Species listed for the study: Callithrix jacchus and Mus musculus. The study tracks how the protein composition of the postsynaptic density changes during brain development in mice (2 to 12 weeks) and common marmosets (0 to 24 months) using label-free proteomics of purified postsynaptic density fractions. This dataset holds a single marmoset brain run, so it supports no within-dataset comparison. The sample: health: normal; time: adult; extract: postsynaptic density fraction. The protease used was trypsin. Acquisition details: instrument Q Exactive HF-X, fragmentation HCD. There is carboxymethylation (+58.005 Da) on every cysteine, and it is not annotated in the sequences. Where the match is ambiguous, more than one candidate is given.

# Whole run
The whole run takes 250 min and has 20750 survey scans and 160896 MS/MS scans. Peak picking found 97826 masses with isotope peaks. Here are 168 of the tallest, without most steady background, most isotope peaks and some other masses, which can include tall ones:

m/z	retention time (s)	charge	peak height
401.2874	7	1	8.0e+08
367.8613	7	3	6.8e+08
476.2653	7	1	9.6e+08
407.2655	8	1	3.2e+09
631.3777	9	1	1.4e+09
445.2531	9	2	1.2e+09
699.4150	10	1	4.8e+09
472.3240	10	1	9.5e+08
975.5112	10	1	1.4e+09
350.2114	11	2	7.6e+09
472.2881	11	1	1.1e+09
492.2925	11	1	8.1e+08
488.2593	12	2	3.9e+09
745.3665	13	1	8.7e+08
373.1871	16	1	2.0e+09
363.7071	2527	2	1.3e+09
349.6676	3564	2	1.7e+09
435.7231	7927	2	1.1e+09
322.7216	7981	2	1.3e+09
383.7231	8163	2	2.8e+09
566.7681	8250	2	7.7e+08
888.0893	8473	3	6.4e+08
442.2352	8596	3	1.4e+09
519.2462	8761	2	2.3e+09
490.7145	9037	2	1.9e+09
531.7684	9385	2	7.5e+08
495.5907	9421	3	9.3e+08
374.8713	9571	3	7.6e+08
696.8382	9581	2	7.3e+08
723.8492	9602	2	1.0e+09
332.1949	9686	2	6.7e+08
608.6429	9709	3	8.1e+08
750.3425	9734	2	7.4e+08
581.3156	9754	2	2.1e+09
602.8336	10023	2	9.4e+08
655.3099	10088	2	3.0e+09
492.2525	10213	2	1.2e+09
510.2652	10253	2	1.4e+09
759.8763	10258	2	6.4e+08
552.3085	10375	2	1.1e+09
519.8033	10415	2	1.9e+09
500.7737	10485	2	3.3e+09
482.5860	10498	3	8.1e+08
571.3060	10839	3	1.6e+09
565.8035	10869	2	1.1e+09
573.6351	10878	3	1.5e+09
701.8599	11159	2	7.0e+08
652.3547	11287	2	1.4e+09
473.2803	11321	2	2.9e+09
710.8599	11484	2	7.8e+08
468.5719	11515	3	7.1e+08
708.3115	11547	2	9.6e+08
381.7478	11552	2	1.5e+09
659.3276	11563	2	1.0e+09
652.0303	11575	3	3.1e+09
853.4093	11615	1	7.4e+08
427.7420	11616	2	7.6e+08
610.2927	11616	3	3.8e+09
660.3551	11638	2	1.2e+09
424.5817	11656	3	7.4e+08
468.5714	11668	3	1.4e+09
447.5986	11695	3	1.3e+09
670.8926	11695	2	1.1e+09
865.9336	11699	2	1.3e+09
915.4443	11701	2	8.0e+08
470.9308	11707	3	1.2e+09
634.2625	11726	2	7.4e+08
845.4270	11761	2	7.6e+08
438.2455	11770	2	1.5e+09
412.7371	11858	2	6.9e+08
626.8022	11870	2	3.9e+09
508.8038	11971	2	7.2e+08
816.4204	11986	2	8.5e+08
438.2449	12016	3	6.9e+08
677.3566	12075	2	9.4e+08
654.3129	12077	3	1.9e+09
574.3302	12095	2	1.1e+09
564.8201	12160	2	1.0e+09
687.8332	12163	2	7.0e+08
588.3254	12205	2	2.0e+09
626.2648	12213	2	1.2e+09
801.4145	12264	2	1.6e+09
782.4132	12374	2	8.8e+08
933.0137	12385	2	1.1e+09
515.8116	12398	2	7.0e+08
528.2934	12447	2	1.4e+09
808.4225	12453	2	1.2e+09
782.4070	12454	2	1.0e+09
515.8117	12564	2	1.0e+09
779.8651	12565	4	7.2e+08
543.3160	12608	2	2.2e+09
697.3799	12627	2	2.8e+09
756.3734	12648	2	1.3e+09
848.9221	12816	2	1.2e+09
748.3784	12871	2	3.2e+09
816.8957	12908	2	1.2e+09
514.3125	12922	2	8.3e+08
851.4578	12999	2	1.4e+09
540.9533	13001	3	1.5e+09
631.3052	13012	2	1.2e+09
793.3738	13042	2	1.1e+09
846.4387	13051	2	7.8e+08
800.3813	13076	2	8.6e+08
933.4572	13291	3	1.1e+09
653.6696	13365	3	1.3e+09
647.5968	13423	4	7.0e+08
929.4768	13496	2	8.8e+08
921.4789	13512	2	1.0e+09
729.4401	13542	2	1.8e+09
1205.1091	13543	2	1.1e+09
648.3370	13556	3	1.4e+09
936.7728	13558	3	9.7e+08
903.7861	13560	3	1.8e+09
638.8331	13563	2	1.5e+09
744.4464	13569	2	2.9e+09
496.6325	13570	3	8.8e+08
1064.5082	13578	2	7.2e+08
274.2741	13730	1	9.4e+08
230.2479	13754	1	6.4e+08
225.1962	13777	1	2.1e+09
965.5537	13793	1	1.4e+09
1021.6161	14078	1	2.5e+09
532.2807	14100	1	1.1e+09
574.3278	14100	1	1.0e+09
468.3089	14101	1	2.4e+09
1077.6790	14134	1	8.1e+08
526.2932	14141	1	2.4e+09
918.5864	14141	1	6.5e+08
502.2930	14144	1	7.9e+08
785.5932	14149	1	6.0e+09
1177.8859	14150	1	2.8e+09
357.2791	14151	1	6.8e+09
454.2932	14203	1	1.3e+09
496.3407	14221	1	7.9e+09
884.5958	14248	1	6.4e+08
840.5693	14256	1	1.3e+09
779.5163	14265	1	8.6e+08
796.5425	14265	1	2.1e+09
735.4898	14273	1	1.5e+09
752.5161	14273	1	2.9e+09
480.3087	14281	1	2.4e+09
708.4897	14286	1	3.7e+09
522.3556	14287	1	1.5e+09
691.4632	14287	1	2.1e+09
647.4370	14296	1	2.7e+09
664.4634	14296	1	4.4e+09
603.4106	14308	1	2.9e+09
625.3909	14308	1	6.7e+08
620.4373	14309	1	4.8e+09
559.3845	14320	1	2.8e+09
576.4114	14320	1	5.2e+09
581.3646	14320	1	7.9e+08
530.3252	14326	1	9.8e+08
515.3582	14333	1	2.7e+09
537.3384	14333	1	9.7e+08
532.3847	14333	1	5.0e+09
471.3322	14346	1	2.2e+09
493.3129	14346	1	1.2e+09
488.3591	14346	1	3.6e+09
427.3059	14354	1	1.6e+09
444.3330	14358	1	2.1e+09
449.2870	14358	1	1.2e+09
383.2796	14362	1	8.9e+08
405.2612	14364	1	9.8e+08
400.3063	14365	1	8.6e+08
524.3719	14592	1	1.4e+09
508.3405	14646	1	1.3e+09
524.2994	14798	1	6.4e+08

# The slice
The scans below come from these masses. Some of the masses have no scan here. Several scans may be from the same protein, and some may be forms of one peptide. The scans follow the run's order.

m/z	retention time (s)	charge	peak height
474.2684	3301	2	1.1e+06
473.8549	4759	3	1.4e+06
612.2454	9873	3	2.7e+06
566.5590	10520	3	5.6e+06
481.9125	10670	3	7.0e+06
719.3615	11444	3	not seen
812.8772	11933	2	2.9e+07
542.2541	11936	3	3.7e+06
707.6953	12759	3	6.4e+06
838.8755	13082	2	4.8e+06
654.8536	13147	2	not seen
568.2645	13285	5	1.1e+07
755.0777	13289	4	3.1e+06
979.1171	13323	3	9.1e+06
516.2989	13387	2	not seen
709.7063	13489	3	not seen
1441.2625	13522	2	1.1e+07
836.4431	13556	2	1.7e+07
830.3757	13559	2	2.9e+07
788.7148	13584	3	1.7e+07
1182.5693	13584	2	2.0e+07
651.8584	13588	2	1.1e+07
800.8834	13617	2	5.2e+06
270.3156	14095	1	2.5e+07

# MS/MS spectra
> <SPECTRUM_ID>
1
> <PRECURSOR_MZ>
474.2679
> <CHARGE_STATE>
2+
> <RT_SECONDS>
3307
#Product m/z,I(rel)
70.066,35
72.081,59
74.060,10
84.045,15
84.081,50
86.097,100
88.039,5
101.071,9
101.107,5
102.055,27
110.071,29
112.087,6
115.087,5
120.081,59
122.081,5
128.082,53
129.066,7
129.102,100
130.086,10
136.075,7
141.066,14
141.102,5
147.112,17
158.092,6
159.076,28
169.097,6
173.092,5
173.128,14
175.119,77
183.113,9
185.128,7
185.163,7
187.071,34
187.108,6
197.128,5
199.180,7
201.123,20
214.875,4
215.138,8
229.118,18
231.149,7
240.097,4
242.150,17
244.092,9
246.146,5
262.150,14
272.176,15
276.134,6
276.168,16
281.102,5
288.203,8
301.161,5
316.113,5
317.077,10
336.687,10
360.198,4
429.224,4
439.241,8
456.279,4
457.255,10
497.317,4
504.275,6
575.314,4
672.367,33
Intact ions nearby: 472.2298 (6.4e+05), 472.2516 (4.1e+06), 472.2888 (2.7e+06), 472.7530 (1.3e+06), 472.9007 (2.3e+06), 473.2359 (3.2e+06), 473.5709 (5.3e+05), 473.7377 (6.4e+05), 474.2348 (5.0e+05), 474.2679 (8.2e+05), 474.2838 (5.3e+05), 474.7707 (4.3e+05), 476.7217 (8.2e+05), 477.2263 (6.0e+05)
Best candidate: KFPAVETR
Conf.: confident
Also possible: none found
Assignments:
| m/z | ion |
|---|---|
| 70.066 | imm P |
| 72.081 | imm V |
| 74.060 | imm T |
| 84.045 | imm E-H2O |
| 84.081 | imm K-NH3 |
| 101.107 | a1+ |
| 102.055 | imm E |
| 112.087 | imm R-NH3 |
| 120.081 | imm F |
| 158.092 | y1-NH3+ |
| 175.119 | y1+ |
| 276.168 | b2+ |
| 336.687 | b6++ |
| 504.275 | y4+ |
| 575.314 | y5+ |
| 672.367 | b6+ |

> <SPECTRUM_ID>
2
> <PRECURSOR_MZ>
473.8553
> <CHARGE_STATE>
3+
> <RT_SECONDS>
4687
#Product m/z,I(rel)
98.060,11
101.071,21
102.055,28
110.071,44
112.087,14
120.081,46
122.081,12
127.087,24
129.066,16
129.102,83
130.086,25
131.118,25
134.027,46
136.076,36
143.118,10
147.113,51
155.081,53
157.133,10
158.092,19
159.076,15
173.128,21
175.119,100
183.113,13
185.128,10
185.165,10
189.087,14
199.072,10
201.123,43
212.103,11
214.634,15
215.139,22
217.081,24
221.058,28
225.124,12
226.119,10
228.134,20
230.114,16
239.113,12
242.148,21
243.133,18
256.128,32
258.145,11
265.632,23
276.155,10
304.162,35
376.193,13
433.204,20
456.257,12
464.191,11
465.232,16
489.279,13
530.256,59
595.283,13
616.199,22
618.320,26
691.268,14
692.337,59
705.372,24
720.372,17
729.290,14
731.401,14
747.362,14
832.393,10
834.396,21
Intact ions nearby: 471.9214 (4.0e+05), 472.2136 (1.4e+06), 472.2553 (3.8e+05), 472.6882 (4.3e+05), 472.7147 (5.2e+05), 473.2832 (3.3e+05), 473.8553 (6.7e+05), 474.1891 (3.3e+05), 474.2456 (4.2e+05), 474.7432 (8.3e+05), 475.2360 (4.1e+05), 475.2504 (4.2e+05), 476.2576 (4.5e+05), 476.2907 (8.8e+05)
Best candidate: SCTHELCPEER
Conf.: confident
Also possible: none found
Assignments:
| m/z | ion |
|---|---|
| 102.055 | imm E |
| 110.071 | imm H |
| 112.087 | imm R-NH3 |
| 158.092 | y1-NH3+ |
| 175.119 | y1+ |
| 221.058 | a2+ |
| 265.632 | y4++ |
| 304.162 | y2+ |
| 433.204 | y3+ |
| 530.256 | y4+ |
| 616.199 | b5+ |
| 691.268 | y5+ |
| 729.290 | b6+ |

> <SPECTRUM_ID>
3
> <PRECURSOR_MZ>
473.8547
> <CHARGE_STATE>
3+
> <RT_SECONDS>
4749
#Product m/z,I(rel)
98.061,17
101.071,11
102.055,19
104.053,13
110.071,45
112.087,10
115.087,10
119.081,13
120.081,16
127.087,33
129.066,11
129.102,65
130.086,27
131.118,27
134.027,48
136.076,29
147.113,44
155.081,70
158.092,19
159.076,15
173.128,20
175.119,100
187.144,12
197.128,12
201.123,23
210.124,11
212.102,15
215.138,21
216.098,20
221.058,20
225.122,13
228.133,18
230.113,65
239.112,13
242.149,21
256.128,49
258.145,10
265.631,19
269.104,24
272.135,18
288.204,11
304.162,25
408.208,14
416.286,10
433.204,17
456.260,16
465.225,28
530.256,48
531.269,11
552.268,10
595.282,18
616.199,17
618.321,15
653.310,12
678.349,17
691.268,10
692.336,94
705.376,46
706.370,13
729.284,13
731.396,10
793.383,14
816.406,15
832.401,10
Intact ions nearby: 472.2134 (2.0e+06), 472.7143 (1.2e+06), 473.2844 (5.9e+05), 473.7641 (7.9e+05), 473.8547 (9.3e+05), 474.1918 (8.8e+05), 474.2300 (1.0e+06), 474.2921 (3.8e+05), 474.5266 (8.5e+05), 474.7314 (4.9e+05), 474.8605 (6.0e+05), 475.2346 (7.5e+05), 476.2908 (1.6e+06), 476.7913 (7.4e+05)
The same precursor as scan 2. Recurring here: scan 2's b5+, b6+, y1+, y2+, y3+, y4+, y4++ and y5+.
Best candidate: SCTHELCPEER
Conf.: confident
Also possible: none found
Assignments:
| m/z | ion |
|---|---|
| 102.055 | imm E |
| 110.071 | imm H |
| 112.087 | imm R-NH3 |
| 158.092 | y1-NH3+ |
| 175.119 | y1+ |
| 221.058 | a2+ |
| 265.631 | y4++ |
| 304.162 | y2+ |
| 433.204 | y3+ |
| 530.256 | y4+ |
| 616.199 | b5+ |
| 691.268 | y5+ |
| 729.284 | b6+ |

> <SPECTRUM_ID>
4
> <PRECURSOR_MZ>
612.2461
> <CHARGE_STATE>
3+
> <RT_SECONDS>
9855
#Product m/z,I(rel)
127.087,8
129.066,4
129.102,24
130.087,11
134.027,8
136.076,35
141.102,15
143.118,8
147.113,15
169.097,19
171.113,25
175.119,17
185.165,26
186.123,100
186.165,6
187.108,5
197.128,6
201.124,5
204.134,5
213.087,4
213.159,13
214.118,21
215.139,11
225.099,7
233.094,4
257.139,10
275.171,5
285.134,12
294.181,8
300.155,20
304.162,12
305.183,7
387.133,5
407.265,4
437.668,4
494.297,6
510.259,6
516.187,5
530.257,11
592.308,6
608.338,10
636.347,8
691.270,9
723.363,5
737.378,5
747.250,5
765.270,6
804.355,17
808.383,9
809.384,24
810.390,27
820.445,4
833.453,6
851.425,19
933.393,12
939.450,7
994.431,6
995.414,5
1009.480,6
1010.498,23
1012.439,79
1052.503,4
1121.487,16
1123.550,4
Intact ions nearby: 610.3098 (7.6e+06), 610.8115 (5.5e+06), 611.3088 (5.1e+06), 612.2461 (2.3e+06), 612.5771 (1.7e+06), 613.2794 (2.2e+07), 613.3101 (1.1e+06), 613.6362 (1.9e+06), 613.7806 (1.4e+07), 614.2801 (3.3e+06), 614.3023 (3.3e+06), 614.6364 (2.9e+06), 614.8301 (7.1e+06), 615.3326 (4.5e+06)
Compared with scan 2, this peptide measures about 415.17 Da heavier. Shared peaks include scan 2's y1+, y2+, y4+ and y5+.
Best candidate: HFMSCTHELCPEER
Conf.: probable
Also possible: none found
Assignments:
| m/z | ion |
|---|---|
| 175.119 | y1+ |
| 257.139 | a2+ |
| 285.134 | b2+ |
| 304.162 | y2+ |
| 516.187 | b8++ |
| 530.257 | y4+ |
| 691.270 | y5+ |
| 747.250 | b6-H2O+ |
| 765.270 | b6+ |
| 804.355 | y6+ |
| 933.393 | y7+ |

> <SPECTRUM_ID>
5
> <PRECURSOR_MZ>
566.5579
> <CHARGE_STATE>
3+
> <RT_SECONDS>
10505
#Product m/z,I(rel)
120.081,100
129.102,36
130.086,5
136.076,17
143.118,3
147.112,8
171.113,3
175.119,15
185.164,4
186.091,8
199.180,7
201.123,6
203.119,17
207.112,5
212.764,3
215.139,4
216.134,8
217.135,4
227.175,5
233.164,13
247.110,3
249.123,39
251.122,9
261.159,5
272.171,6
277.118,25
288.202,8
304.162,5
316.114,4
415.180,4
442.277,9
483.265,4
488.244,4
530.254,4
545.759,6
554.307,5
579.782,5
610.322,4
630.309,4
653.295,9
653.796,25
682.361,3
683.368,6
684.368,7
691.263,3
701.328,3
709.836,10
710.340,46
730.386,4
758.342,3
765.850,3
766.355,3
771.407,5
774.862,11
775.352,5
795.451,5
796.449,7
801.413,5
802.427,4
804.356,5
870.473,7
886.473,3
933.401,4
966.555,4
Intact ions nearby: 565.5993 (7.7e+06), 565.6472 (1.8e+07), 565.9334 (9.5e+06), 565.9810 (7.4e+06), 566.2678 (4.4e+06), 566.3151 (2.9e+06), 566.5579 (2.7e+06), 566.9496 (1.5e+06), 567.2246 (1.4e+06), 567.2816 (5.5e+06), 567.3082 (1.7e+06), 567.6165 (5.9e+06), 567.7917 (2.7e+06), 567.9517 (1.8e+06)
Against scan 4, this peptide measures about 137.06 Da lighter. The peaks in common include scan 4's y1+, y2+, y4+, y5+, y6+ and y7+.
Best candidate: FMSCTHELCPEER
Conf.: likely
Also possible: none found
Assignments:
| m/z | ion |
|---|---|
| 120.081 | imm F |
| 175.119 | y1+ |
| 251.122 | a2+ |
| 304.162 | y2+ |
| 530.254 | y4+ |
| 691.263 | y5+ |
| 804.356 | y6+ |
| 933.401 | y7+ |

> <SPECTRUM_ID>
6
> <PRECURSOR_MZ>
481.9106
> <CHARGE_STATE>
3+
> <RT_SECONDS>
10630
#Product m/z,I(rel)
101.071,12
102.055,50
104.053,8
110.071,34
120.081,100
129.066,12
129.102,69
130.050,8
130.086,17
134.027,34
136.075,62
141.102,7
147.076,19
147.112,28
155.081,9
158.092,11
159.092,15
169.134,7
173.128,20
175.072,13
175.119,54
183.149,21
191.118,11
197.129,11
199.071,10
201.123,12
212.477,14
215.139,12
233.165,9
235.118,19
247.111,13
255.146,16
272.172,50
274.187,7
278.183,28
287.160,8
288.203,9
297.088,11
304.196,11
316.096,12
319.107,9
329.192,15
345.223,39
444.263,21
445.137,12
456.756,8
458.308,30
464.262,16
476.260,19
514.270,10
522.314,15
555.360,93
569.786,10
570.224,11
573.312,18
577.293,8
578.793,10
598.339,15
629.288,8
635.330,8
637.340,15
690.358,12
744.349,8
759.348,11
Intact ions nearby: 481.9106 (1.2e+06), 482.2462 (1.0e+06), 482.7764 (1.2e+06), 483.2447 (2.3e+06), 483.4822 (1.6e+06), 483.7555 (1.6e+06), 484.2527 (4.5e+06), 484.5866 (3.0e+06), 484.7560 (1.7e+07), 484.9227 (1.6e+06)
Best candidate: SSIEDFKDHIPR
Conf.: confident
Also possible: none found
Assignments:
| m/z | ion |
|---|---|
| 102.055 | imm E |
| 110.071 | imm H |
| 120.081 | imm F |
| 147.076 | a2+ |
| 158.092 | y1-NH3+ |
| 175.072 | b2+ |
| 175.119 | y1+ |
| 255.146 | y2-NH3+ |
| 272.172 | y2+ |
| 456.756 | y7++ |
| 514.270 | y8++ |
| 522.314 | y4+ |
| 569.786 | y9-H2O++ |
| 578.793 | y9++ |
| 635.330 | y10++ |
| 637.340 | y5+ |

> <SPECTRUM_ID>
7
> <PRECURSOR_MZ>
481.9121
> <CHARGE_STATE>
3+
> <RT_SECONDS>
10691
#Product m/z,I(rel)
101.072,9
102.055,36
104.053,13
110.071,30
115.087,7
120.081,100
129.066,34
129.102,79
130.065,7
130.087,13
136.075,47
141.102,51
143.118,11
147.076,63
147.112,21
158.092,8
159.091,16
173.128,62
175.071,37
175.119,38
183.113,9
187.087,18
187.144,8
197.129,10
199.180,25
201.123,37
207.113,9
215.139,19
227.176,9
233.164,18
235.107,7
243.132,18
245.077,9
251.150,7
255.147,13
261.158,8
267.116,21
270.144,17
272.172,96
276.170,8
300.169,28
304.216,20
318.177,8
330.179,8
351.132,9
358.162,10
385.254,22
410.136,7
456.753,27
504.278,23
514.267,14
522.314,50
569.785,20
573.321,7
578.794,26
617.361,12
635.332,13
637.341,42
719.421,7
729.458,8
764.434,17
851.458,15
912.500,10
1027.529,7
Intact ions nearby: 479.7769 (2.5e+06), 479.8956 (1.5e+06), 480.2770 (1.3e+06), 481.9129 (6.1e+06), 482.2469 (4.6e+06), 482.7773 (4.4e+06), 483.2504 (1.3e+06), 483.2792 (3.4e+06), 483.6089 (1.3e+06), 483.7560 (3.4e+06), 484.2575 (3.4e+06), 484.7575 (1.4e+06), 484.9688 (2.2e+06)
The same precursor as scan 6. Shared peaks include that scan's y1+, y2+, y4+, y5+, y7++, y8++, y9++ and y10++.
Best candidate: SSIEDFKDHIPR
Conf.: confident
Also possible: none found
Assignments:
| m/z | ion |
|---|---|
| 102.055 | imm E |
| 110.071 | imm H |
| 120.081 | imm F |
| 147.076 | a2+ |
| 158.092 | y1-NH3+ |
| 173.128 | internal SI-CO |
| 175.071 | b2+ |
| 175.119 | y1+ |
| 183.113 | internal SI-H2O |
| 201.123 | internal SI |
| 215.139 | internal IE-CO |
| 243.132 | internal IE |
| 245.077 | internal ED |
| 251.150 | internal HI |
| 255.147 | y2-NH3+ |
| 270.144 | b3-H2O+ |
| 272.172 | y2+ |
| 276.170 | internal FK |
| 358.162 | internal IED |
| 385.254 | y3+ |
| 456.753 | y7++ |
| 514.267 | y8++ |
| 522.314 | y4+ |
| 569.785 | y9-H2O++ |
| 578.794 | y9++ |
| 635.332 | y10++ |
| 637.341 | y5+ |
| 912.500 | y7+ |
| 1027.529 | y8+ |

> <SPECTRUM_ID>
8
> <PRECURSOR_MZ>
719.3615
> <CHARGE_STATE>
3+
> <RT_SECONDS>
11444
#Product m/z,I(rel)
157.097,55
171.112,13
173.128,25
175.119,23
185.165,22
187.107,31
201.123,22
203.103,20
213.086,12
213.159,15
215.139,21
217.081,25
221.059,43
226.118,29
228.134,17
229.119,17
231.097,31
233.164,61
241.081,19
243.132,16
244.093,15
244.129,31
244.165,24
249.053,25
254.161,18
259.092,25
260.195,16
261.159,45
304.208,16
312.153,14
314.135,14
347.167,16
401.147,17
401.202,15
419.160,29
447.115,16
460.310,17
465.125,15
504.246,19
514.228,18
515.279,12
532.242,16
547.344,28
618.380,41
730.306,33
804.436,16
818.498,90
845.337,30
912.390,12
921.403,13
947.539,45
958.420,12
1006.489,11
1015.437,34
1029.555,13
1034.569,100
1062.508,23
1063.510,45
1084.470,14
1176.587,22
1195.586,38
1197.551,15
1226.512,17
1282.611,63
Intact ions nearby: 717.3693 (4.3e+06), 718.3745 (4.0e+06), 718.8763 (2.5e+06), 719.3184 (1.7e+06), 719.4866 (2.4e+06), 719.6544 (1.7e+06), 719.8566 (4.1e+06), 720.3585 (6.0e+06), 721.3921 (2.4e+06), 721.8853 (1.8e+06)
Best candidate: unassigned
Seems to contain ions of: GVSCSEVTASSLIK (2+, m/z 719.86): b2+ 157.097, b3+ 244.129, y2+ 260.195, y4+ 460.310, y5+ 547.344, y6+ 618.380, y8+ 818.498, y9+ 947.539, y10+ 1034.569, y11+ 1195.586, y12+ 1282.611

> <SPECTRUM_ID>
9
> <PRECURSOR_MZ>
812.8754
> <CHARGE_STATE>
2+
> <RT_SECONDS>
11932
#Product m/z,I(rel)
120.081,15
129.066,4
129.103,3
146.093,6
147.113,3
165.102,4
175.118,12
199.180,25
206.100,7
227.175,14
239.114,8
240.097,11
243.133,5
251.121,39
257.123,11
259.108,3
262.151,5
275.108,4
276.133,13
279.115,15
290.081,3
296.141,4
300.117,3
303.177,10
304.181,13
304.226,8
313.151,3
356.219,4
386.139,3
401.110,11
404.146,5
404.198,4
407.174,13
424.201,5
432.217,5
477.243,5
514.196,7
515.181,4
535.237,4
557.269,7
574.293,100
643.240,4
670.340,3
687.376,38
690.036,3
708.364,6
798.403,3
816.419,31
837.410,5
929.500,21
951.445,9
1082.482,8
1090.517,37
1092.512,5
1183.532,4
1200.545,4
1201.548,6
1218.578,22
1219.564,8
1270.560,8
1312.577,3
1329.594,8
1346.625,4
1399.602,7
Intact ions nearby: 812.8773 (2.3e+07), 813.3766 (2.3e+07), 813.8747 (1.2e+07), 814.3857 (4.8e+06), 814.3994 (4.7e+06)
Best candidate: MFQQCLELPSQSR
Conf.: confident
Also possible: none found
Assignments:
| m/z | ion |
|---|---|
| 120.081 | imm F |
| 175.118 | y1+ |
| 243.133 | internal LE |
| 251.121 | a2+ |
| 257.123 | internal QQ |
| 262.151 | y2+ |
| 275.108 | internal CL |
| 276.133 | internal FQ |
| 279.115 | b2+ |
| 290.081 | internal QC |
| 313.151 | internal PSQ |
| 356.219 | internal LEL |
| 386.139 | internal CLE-H2O |
| 404.146 | internal CLE |
| 407.174 | b3+ |
| 477.243 | y4+ |
| 535.237 | b4+ |
| 557.269 | y5-NH3+ |
| 574.293 | y5+ |
| 687.376 | y6+ |
| 798.403 | y7-H2O+ |
| 816.419 | y7+ |
| 929.500 | y8+ |
| 1090.517 | y9+ |
| 1201.548 | y10-NH3+ |
| 1218.578 | y10+ |
| 1346.625 | y11+ |

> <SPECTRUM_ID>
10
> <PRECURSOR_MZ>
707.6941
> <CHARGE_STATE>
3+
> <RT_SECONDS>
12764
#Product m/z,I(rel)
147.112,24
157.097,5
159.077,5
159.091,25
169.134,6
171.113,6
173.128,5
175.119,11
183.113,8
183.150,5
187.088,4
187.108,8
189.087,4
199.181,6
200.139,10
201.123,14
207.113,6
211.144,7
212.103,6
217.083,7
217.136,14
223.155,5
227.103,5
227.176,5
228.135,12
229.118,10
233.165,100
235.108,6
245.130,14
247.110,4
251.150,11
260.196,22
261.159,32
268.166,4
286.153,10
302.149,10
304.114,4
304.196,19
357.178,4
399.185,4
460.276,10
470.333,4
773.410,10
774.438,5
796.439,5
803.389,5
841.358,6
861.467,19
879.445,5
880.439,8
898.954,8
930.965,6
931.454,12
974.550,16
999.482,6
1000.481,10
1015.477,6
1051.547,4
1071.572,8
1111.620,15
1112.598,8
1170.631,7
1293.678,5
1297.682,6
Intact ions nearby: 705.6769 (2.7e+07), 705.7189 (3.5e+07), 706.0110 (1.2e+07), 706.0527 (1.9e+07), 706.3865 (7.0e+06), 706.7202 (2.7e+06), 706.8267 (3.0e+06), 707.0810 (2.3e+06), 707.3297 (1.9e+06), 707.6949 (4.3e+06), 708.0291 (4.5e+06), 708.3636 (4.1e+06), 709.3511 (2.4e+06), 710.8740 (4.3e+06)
Best candidate: FLSESLM[Oxidation]WHISSQVAELK
Conf.: confident
Also possible: none found
Assignments:
| m/z | ion |
|---|---|
| 147.112 | y1+ |
| 159.091 | imm W |
| 171.113 | internal VA |
| 173.128 | internal LS-CO |
| 183.113 | internal LS-H2O |
| 189.087 | internal SE-CO |
| 200.139 | internal QV-CO |
| 201.123 | internal LS |
| 217.083 | internal SE |
| 223.155 | internal HI-CO |
| 228.135 | internal QV |
| 233.165 | a2+ |
| 251.150 | internal HI |
| 260.196 | y2+ |
| 261.159 | b2+ |
| 304.114 | internal SES |
| 460.276 | y4+ |
| 774.438 | y7+ |
| 861.467 | y8+ |
| 930.965 | y16++ |
| 974.550 | y9+ |
| 1111.620 | y10+ |
| 1297.682 | y11+ |

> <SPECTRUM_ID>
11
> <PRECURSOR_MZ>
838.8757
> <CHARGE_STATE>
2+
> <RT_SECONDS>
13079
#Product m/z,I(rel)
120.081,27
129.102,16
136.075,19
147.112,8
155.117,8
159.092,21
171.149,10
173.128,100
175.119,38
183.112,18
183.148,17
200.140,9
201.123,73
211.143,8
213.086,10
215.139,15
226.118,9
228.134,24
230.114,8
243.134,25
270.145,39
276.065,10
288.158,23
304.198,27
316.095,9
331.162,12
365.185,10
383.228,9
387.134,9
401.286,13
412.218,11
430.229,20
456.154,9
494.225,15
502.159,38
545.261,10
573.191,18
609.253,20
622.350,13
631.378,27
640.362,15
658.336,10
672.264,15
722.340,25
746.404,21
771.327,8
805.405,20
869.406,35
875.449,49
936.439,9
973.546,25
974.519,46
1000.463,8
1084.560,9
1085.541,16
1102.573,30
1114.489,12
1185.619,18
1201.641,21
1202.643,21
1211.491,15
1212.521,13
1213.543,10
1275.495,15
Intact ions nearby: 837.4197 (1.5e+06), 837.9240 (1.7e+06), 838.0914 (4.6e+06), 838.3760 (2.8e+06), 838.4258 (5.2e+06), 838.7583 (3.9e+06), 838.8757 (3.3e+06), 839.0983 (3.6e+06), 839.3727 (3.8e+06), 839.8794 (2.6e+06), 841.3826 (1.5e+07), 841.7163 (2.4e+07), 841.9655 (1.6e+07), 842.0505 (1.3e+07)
Best candidate: SLSLCNMFLDEM[Oxidation]AK selected as M+1
Conf.: confident
Also possible: none found
Assignments:
| m/z | ion |
|---|---|
| 120.081 | imm F |
| 129.102 | y1-H2O+ |
| 147.112 | y1+ |
| 173.128 | a2+ |
| 183.112 | b2-H2O+ |
| 200.140 | y2-H2O+ |
| 201.123 | b2+ |
| 270.145 | b3-H2O+ |
| 288.158 | b3+ |
| 365.185 | y3+ |
| 383.228 | b4-H2O+ |
| 430.229 | y4-CH4SO+ |
| 494.225 | y4+ |
| 609.253 | y5+ |
| 658.336 | y6-CH4SO+ |
| 722.340 | y6+ |
| 805.405 | y7-CH4SO+ |
| 869.406 | y7+ |
| 1000.463 | y8+ |
| 1114.489 | y9+ |
| 1275.495 | y10+ |

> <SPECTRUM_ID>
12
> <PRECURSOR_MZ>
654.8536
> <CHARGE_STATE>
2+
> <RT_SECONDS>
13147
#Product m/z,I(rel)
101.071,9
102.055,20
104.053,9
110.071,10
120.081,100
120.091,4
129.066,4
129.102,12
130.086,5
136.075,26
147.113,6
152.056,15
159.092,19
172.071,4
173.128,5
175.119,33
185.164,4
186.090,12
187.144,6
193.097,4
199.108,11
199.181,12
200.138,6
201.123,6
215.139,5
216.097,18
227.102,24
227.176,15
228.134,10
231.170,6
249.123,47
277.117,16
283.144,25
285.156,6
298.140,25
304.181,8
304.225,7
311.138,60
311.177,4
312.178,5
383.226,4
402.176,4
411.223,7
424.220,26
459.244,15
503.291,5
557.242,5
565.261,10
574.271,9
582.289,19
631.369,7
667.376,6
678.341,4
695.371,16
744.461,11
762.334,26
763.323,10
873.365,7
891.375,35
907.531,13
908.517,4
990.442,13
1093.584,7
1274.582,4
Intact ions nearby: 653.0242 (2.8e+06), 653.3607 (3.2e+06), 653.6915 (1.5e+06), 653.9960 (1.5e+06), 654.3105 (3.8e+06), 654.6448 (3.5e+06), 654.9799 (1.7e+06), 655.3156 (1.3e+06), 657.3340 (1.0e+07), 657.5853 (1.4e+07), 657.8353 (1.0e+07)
Best candidate: TNWYLETLLR
Conf.: likely
Also possible: none found
Assignments:
| m/z | ion |
|---|---|
| 102.055 | imm E |
| 136.075 | imm Y |
| 159.092 | imm W |
| 175.119 | y1+ |
| 216.097 | b2+ |
| 402.176 | b3+ |
| 744.461 | y6+ |
| 907.531 | y7+ |

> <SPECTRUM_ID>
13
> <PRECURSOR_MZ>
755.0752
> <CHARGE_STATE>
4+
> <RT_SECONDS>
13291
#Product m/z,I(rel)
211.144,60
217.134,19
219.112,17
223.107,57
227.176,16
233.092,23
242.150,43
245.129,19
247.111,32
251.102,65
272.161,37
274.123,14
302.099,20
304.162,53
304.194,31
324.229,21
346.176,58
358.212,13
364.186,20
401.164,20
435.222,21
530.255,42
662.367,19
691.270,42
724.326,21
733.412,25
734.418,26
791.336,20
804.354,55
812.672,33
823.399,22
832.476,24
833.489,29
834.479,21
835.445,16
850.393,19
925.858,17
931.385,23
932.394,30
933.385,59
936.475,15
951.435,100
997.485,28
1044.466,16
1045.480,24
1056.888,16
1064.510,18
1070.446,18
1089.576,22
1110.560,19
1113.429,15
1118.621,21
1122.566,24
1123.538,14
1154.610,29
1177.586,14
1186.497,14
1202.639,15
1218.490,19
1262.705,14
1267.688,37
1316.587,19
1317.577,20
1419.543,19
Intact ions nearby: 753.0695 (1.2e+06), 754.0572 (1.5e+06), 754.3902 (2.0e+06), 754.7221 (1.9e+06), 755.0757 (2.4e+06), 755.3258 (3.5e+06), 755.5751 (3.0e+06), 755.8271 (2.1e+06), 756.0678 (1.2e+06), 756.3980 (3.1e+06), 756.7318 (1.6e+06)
Against scan 4, this peptide measures about 1182.56 Da heavier. The peaks in common include scan 4's y2+, y4+, y5+ and y6+.
Best candidate: YSIAFPLLCTHFM[Oxidation]SCTHELCPEER
Conf.: confident
Also possible: none found
Assignments:
| m/z | ion |
|---|---|
| 223.107 | a2+ |
| 233.092 | b2-H2O+ |
| 251.102 | b2+ |
| 272.161 | internal SIA |
| 304.162 | y2+ |
| 324.229 | internal PLL |
| 346.176 | b3-H2O+ |
| 358.212 | internal FPL |
| 364.186 | b3+ |
| 435.222 | b4+ |
| 530.255 | y4+ |
| 691.270 | y5+ |
| 804.354 | y6+ |
| 812.672 | y19+++ |
| 925.858 | y14++ |
| 1056.888 | y16++ |
| 1070.446 | y8+ |
| 1113.429 | y17++ |
| 1186.497 | y19-CH4SO++ |
| 1218.490 | y19++ |
| 1419.543 | y11+ |

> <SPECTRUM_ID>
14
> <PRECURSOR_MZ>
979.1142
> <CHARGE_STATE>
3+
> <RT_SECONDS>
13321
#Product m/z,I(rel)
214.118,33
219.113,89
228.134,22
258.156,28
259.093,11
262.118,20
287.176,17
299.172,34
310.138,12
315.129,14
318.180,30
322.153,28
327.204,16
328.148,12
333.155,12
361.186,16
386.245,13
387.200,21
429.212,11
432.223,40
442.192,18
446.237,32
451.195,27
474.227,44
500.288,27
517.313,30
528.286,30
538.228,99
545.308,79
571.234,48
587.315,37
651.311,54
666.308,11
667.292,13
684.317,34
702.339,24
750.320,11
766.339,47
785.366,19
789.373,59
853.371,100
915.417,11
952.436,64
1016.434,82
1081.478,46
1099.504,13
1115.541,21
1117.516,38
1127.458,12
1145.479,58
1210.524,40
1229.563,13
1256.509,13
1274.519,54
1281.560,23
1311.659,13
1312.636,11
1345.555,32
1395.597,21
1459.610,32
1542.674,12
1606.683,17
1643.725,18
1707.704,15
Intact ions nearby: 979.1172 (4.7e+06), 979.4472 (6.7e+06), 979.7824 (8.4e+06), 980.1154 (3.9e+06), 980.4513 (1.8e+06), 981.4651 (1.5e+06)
Best candidate: AFVNLPTENELTFNAEEYSDISEM[Oxidation]R
Conf.: confident
Also possible: none found
Assignments:
| m/z | ion |
|---|---|
| 214.118 | internal VN |
| 219.113 | b2+ |
| 228.134 | internal NL |
| 258.156 | y2-CH4SO+ |
| 259.093 | internal EE |
| 262.118 | internal FN |
| 310.138 | internal PTE-H2O |
| 315.129 | internal NAE |
| 318.180 | b3+ |
| 322.153 | y2+ |
| 327.204 | internal VNL |
| 328.148 | internal PTE |
| 333.155 | internal FNA |
| 361.186 | internal FVN |
| 387.200 | y3-CH4SO+ |
| 432.223 | b4+ |
| 442.192 | internal PTEN |
| 451.195 | y3+ |
| 474.227 | y4-CH4SO+ |
| 517.313 | a5+ |
| 528.286 | b5-NH3+ |
| 538.228 | y4+ |
| 545.308 | b5+ |
| 571.234 | internal PTENE |
| 587.315 | y5-CH4SO+ |
| 651.311 | y5+ |
| 684.317 | internal PTENEL |
| 702.339 | y6-CH4SO+ |
| 766.339 | y6+ |
| 789.373 | y7-CH4SO+ |
| 853.371 | y7+ |
| 952.436 | y8-CH4SO+ |
| 1016.434 | y8+ |
| 1081.478 | y9-CH4SO+ |
| 1115.541 | b10+ |
| 1127.458 | y9-H2O+ |
| 1145.479 | y9+ |
| 1210.524 | y10-CH4SO+ |
| 1256.509 | y10-H2O+ |
| 1274.519 | y10+ |
| 1281.560 | y11-CH4SO+ |
| 1311.659 | b12-H2O+ |
| 1312.636 | b12-NH3+ |
| 1345.555 | y11+ |
| 1395.597 | y12-CH4SO+ |
| 1459.610 | y12+ |
| 1542.674 | y13-CH4SO+ |
| 1643.725 | y14-CH4SO+ |
| 1707.704 | y14+ |

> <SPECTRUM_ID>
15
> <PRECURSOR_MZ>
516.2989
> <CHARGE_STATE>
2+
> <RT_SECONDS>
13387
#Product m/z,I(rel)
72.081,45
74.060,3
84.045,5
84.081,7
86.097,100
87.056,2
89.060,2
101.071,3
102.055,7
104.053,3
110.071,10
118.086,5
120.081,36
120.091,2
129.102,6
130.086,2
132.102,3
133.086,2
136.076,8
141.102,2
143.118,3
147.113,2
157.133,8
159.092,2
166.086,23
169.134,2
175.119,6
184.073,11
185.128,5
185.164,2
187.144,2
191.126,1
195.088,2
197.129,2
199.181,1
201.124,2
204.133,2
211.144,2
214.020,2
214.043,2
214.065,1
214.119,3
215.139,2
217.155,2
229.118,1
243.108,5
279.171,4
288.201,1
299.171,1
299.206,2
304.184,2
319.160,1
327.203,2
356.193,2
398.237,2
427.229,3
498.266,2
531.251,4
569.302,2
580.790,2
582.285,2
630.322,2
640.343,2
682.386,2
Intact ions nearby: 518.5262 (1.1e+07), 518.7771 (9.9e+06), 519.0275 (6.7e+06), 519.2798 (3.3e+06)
Best candidate: AINQIAAALF
Conf.: likely
Also possible: none found
Assignments:
| m/z | ion |
|---|---|
| 84.045 | imm Q-NH3 |
| 86.097 | imm L/I |
| 87.056 | imm N |
| 101.071 | imm Q |
| 120.081 | imm F |
| 157.133 | a2+ |
| 166.086 | y1+ |
| 185.128 | b2+ |
| 214.119 | internal AAA |
| 243.108 | internal NQ |
| 279.171 | y2+ |
| 299.171 | b3+ |
| 327.203 | internal IAAA |
| 356.193 | internal INQ |
| 427.229 | b4+ |
| 682.386 | b7+ |

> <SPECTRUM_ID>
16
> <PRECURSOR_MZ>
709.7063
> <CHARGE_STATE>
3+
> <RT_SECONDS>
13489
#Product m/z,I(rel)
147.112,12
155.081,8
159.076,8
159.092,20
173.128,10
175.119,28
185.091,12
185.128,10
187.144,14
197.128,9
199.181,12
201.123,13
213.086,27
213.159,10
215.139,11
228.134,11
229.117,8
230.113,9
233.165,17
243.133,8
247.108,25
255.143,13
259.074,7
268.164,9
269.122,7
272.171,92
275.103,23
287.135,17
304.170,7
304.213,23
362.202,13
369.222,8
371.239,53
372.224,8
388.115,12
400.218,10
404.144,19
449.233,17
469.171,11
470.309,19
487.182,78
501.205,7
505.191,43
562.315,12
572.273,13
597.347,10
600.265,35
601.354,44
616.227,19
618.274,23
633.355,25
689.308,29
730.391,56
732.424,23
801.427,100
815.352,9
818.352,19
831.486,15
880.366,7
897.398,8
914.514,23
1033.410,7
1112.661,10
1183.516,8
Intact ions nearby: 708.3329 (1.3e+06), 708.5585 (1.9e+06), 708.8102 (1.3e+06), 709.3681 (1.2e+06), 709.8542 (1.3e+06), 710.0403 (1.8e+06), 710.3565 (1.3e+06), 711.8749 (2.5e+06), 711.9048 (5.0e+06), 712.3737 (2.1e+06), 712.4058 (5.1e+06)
Best candidate: SAAGLPCEIDPALVVALSSQK
Conf.: probable
Also possible: none found
Assignments:
| m/z | ion |
|---|---|
| 147.112 | y1+ |
| 159.076 | b2+ |
| 230.113 | b3+ |
| 269.122 | b4-H2O+ |
| 287.135 | b4+ |
| 362.202 | y3+ |
| 372.224 | a5+ |
| 400.218 | b5+ |
| 449.233 | y4+ |
| 562.315 | y5+ |
| 633.355 | y6+ |
| 732.424 | y7+ |
| 831.486 | y8+ |
| 1112.661 | y11+ |
| 1183.516 | b12+ |

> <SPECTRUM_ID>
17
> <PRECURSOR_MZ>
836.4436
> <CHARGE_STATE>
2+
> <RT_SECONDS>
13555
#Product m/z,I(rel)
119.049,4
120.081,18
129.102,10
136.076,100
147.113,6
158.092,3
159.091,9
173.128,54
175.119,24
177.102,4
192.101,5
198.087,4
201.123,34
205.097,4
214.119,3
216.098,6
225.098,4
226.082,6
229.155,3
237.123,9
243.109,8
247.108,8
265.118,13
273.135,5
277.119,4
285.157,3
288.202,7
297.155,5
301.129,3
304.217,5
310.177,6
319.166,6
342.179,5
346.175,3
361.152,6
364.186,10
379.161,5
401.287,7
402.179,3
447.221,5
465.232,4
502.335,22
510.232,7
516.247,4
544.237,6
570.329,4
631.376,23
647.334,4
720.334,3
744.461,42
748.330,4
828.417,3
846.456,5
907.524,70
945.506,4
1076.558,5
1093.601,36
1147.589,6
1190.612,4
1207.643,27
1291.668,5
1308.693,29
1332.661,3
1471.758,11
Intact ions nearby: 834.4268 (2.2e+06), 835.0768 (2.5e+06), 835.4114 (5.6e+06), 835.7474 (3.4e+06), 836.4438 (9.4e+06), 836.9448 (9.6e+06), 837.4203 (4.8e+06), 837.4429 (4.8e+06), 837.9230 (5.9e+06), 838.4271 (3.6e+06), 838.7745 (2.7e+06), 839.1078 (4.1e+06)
Best candidate: SLYTNWYLETLLR
Conf.: confident
Also possible: none found
Assignments:
| m/z | ion |
|---|---|
| 136.076 | imm Y |
| 158.092 | y1-NH3+ |
| 159.091 | imm W |
| 173.128 | a2+ |
| 175.119 | y1+ |
| 198.087 | internal TN-H2O |
| 201.123 | b2+ |
| 216.098 | internal TN |
| 237.123 | internal YT-CO |
| 247.108 | internal YT-H2O |
| 265.118 | internal YT |
| 273.135 | internal NW-CO |
| 288.202 | y2+ |
| 301.129 | internal NW |
| 346.175 | b3-H2O+ |
| 361.152 | internal YTN-H2O |
| 364.186 | b3+ |
| 379.161 | internal YTN |
| 401.287 | y3+ |
| 402.179 | internal TNW |
| 447.221 | b4-H2O+ |
| 465.232 | b4+ |
| 502.335 | y4+ |
| 631.376 | y5+ |
| 744.461 | y6+ |
| 748.330 | b6-NH3+ |
| 907.524 | y7+ |
| 1093.601 | y8+ |
| 1190.612 | y9-NH3+ |
| 1207.643 | y9+ |
| 1291.668 | y10-NH3+ |
| 1308.693 | y10+ |
| 1471.758 | y11+ |

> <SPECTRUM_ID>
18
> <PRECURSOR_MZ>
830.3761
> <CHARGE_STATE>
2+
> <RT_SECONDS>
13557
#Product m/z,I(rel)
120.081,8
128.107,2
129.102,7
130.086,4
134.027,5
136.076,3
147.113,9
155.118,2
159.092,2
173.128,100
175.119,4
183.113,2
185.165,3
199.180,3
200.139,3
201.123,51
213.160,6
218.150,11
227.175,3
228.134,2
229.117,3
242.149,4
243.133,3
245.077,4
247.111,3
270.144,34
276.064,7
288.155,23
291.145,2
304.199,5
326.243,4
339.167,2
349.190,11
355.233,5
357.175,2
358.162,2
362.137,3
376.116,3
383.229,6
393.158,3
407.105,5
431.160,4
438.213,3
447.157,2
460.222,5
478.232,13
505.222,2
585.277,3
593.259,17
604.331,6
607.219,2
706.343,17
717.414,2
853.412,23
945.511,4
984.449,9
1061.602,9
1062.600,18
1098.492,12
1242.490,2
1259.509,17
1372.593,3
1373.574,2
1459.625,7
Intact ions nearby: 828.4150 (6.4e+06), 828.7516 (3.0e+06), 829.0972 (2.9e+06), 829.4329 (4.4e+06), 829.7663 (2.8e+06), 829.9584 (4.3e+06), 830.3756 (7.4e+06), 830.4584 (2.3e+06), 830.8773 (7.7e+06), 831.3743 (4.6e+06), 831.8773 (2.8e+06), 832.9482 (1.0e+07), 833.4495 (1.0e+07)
Best candidate: SLSLCNMFLDEMAK
Conf.: confident
Also possible: none found
Assignments:
| m/z | ion |
|---|---|
| 120.081 | imm F |
| 129.102 | y1-H2O+ |
| 130.086 | y1-NH3+ |
| 147.113 | y1+ |
| 173.128 | a2+ |
| 183.113 | b2-H2O+ |
| 200.139 | y2-H2O+ |
| 201.123 | b2+ |
| 218.150 | y2+ |
| 229.117 | internal LD |
| 245.077 | internal DE |
| 270.144 | b3-H2O+ |
| 276.064 | internal CN |
| 288.155 | b3+ |
| 349.190 | y3+ |
| 358.162 | internal LDE |
| 362.137 | internal SLC |
| 376.116 | internal DEM |
| 383.229 | b4-H2O+ |
| 393.158 | internal NMF |
| 407.105 | internal CNM |
| 447.157 | internal DEMA |
| 460.222 | y4-H2O+ |
| 478.232 | y4+ |
| 593.259 | y5+ |
| 706.343 | y6+ |
| 853.412 | y7+ |
| 984.449 | y8+ |
| 1098.492 | y9+ |
| 1242.490 | y10-NH3+ |
| 1259.509 | y10+ |
| 1372.593 | y11+ |
| 1459.625 | y12+ |

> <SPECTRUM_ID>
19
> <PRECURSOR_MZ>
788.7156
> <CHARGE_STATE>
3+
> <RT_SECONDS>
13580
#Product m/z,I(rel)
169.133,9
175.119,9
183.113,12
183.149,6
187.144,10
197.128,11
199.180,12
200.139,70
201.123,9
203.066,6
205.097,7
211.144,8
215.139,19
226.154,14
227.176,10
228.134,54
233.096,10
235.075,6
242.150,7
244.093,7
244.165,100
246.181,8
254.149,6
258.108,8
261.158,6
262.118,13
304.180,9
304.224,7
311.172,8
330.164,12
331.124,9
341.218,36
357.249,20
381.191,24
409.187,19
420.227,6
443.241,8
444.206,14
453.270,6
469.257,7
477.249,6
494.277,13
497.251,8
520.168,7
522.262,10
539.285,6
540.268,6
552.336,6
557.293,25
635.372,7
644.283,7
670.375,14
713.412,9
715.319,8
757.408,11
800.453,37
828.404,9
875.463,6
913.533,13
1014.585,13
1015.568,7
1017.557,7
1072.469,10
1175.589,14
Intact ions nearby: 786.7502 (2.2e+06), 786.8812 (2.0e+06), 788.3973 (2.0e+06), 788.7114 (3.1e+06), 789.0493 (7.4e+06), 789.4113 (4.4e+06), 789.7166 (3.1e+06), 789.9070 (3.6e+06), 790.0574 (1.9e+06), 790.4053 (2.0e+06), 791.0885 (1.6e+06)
Best candidate: NLITDICTEQCTLSDQLLPK
Conf.: confident
Also possible: none found
Assignments:
| m/z | ion |
|---|---|
| 183.113 | internal LS-H2O |
| 183.149 | internal LP-CO |
| 187.144 | internal IT-CO |
| 197.128 | internal IT-H2O |
| 199.180 | internal LI-CO |
| 200.139 | a2+ |
| 201.123 | internal LS |
| 203.066 | internal SD |
| 211.144 | internal LP |
| 215.139 | internal IT |
| 226.154 | y2-H2O+ |
| 227.176 | internal LI |
| 228.134 | b2+ |
| 242.150 | internal QL |
| 244.093 | internal DQ |
| 244.165 | y2+ |
| 258.108 | internal EQ |
| 330.164 | internal ITD |
| 331.124 | internal SDQ |
| 341.218 | b3+ |
| 357.249 | y3+ |
| 444.206 | internal LSDQ |
| 520.168 | internal CTEQ |
| 539.285 | b5-H2O+ |
| 540.268 | b5-NH3+ |
| 557.293 | b5+ |
| 670.375 | b6+ |
| 713.412 | y6+ |
| 800.453 | y7+ |
| 913.533 | y8+ |
| 1014.585 | y9+ |
| 1175.589 | y10+ |

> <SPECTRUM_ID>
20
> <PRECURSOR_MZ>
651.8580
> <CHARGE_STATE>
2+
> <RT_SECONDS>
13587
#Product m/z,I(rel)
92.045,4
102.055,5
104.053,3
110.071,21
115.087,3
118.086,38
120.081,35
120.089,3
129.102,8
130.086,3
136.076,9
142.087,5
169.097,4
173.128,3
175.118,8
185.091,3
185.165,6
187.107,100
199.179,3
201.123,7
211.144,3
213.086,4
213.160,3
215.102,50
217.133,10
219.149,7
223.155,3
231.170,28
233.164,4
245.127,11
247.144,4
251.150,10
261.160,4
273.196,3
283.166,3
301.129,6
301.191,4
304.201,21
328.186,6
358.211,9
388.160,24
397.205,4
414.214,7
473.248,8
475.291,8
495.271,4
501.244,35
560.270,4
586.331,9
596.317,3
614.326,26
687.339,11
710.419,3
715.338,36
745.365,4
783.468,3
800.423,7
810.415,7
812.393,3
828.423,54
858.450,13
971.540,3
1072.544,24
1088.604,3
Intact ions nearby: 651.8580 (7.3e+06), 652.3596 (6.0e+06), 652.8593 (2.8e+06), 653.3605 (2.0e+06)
Best candidate: DVLSYHIPFLV
Conf.: confident
Also possible: none found
Assignments:
| m/z | ion |
|---|---|
| 110.071 | imm H |
| 118.086 | y1+ |
| 120.081 | imm F |
| 136.076 | imm Y |
| 173.128 | internal LS-CO |
| 187.107 | a2+ |
| 201.123 | internal LS |
| 211.144 | internal IP |
| 213.160 | y2-H2O+ |
| 215.102 | b2+ |
| 217.133 | internal PF-CO |
| 223.155 | internal HI-CO |
| 231.170 | y2+ |
| 233.164 | internal FL-CO |
| 245.127 | internal PF |
| 251.150 | internal HI |
| 261.160 | internal FL |
| 301.129 | internal YH |
| 328.186 | b3+ |
| 358.211 | internal IPF |
| 388.160 | internal SYH |
| 397.205 | b4-H2O+ |
| 414.214 | internal YHI |
| 475.291 | y4+ |
| 495.271 | internal HIPF |
| 501.244 | internal LSYH |
| 560.270 | b5-H2O+ |
| 715.338 | b6+ |
| 800.423 | a7+ |
| 810.415 | b7-H2O+ |
| 828.423 | b7+ |
| 1072.544 | b9+ |
| 1088.604 | y9+ |

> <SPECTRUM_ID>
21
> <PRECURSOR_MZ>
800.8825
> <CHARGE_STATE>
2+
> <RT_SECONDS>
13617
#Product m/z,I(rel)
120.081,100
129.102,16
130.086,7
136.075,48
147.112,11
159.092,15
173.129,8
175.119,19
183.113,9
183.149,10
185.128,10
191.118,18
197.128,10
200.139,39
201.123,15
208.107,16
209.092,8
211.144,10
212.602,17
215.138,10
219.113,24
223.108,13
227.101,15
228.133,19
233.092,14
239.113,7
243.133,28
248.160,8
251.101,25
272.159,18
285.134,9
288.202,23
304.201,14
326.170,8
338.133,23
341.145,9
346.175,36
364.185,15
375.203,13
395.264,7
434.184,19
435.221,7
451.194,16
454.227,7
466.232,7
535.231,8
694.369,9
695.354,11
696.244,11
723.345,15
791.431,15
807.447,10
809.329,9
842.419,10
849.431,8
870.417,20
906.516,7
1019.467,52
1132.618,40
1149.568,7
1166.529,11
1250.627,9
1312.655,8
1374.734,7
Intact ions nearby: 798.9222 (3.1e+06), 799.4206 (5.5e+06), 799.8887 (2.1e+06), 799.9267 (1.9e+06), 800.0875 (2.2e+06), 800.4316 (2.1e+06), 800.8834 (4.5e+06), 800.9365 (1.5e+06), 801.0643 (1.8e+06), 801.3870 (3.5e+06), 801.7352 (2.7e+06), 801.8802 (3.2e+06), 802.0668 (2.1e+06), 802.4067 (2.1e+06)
Compared with scan 13, the neutral mass is about 1416.52 Da lighter. Recurring here: that scan's b2+, b3+ and b4+.
Best candidate: YSIAFPLLCTHFM
Conf.: confident
Also possible: none found
Assignments:
| m/z | ion |
|---|---|
| 120.081 | imm F |
| 136.075 | imm Y |
| 223.108 | a2+ |
| 233.092 | b2-H2O+ |
| 251.101 | b2+ |
| 272.159 | internal SIA |
| 346.175 | b3-H2O+ |
| 364.185 | b3+ |
| 434.184 | y3+ |
| 435.221 | b4+ |
| 535.231 | y4+ |
| 696.244 | y5+ |
| 723.345 | internal PLLCTH |
| 809.329 | y6+ |
| 1019.467 | y8+ |
| 1149.568 | b10-H2O+ |
| 1166.529 | y9+ |

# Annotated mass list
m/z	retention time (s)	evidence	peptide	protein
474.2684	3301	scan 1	KFPAVETR	NCKAP1
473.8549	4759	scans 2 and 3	SCTHELCPEER	NCKAP1
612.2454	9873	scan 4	HFMSCTHELCPEER	NCKAP1
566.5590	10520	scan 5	FMSCTHELCPEER (uncertain)	NCKAP1, if the peptide is right
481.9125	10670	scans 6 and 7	SSIEDFKDHIPR	NCKAP1
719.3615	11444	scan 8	no label	-
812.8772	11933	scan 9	MFQQCLELPSQSR	NCKAP1
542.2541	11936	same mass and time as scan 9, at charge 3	MFQQCLELPSQSR	NCKAP1
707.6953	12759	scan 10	FLSESLM[Oxidation]WHISSQVAELK	NCKAP1
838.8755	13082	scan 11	SLSLCNMFLDEM[Oxidation]AK selected as M+1	NCKAP1
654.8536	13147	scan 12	TNWYLETLLR (uncertain)	NCKAP1, if the peptide is right
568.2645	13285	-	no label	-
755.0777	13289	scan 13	YSIAFPLLCTHFM[Oxidation]SCTHELCPEER	NCKAP1
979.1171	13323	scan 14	AFVNLPTENELTFNAEEYSDISEM[Oxidation]R	NCKAP1
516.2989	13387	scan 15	AINQIAAALF (uncertain)	NCKAP1, if the peptide is right
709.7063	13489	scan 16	SAAGLPCEIDPALVVALSSQK	NCKAP1
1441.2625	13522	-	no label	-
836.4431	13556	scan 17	SLYTNWYLETLLR	NCKAP1
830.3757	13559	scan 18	SLSLCNMFLDEMAK	NCKAP1
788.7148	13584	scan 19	NLITDICTEQCTLSDQLLPK	NCKAP1
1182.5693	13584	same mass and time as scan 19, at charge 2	NLITDICTEQCTLSDQLLPK	NCKAP1
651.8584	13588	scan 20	DVLSYHIPFLV	NCKAP1
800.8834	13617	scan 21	YSIAFPLLCTHFM	NCKAP1
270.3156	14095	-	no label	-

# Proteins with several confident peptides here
- Scans 1, 2, 3, 4, 6, 7, 9, 10, 11, 13, 14, 16, 17, 18, 19, 20 and 21: 14 peptides of Nck-associated protein 1 (NCKAP1, U3F3N9). These scans cover residues 69-76, 558-594, 601-614, 618-637, 792-804, 819-843, 856-873, 932-954 and 969-989 of its 1134 residues. Scans 5, 12 and 15 may belong here too.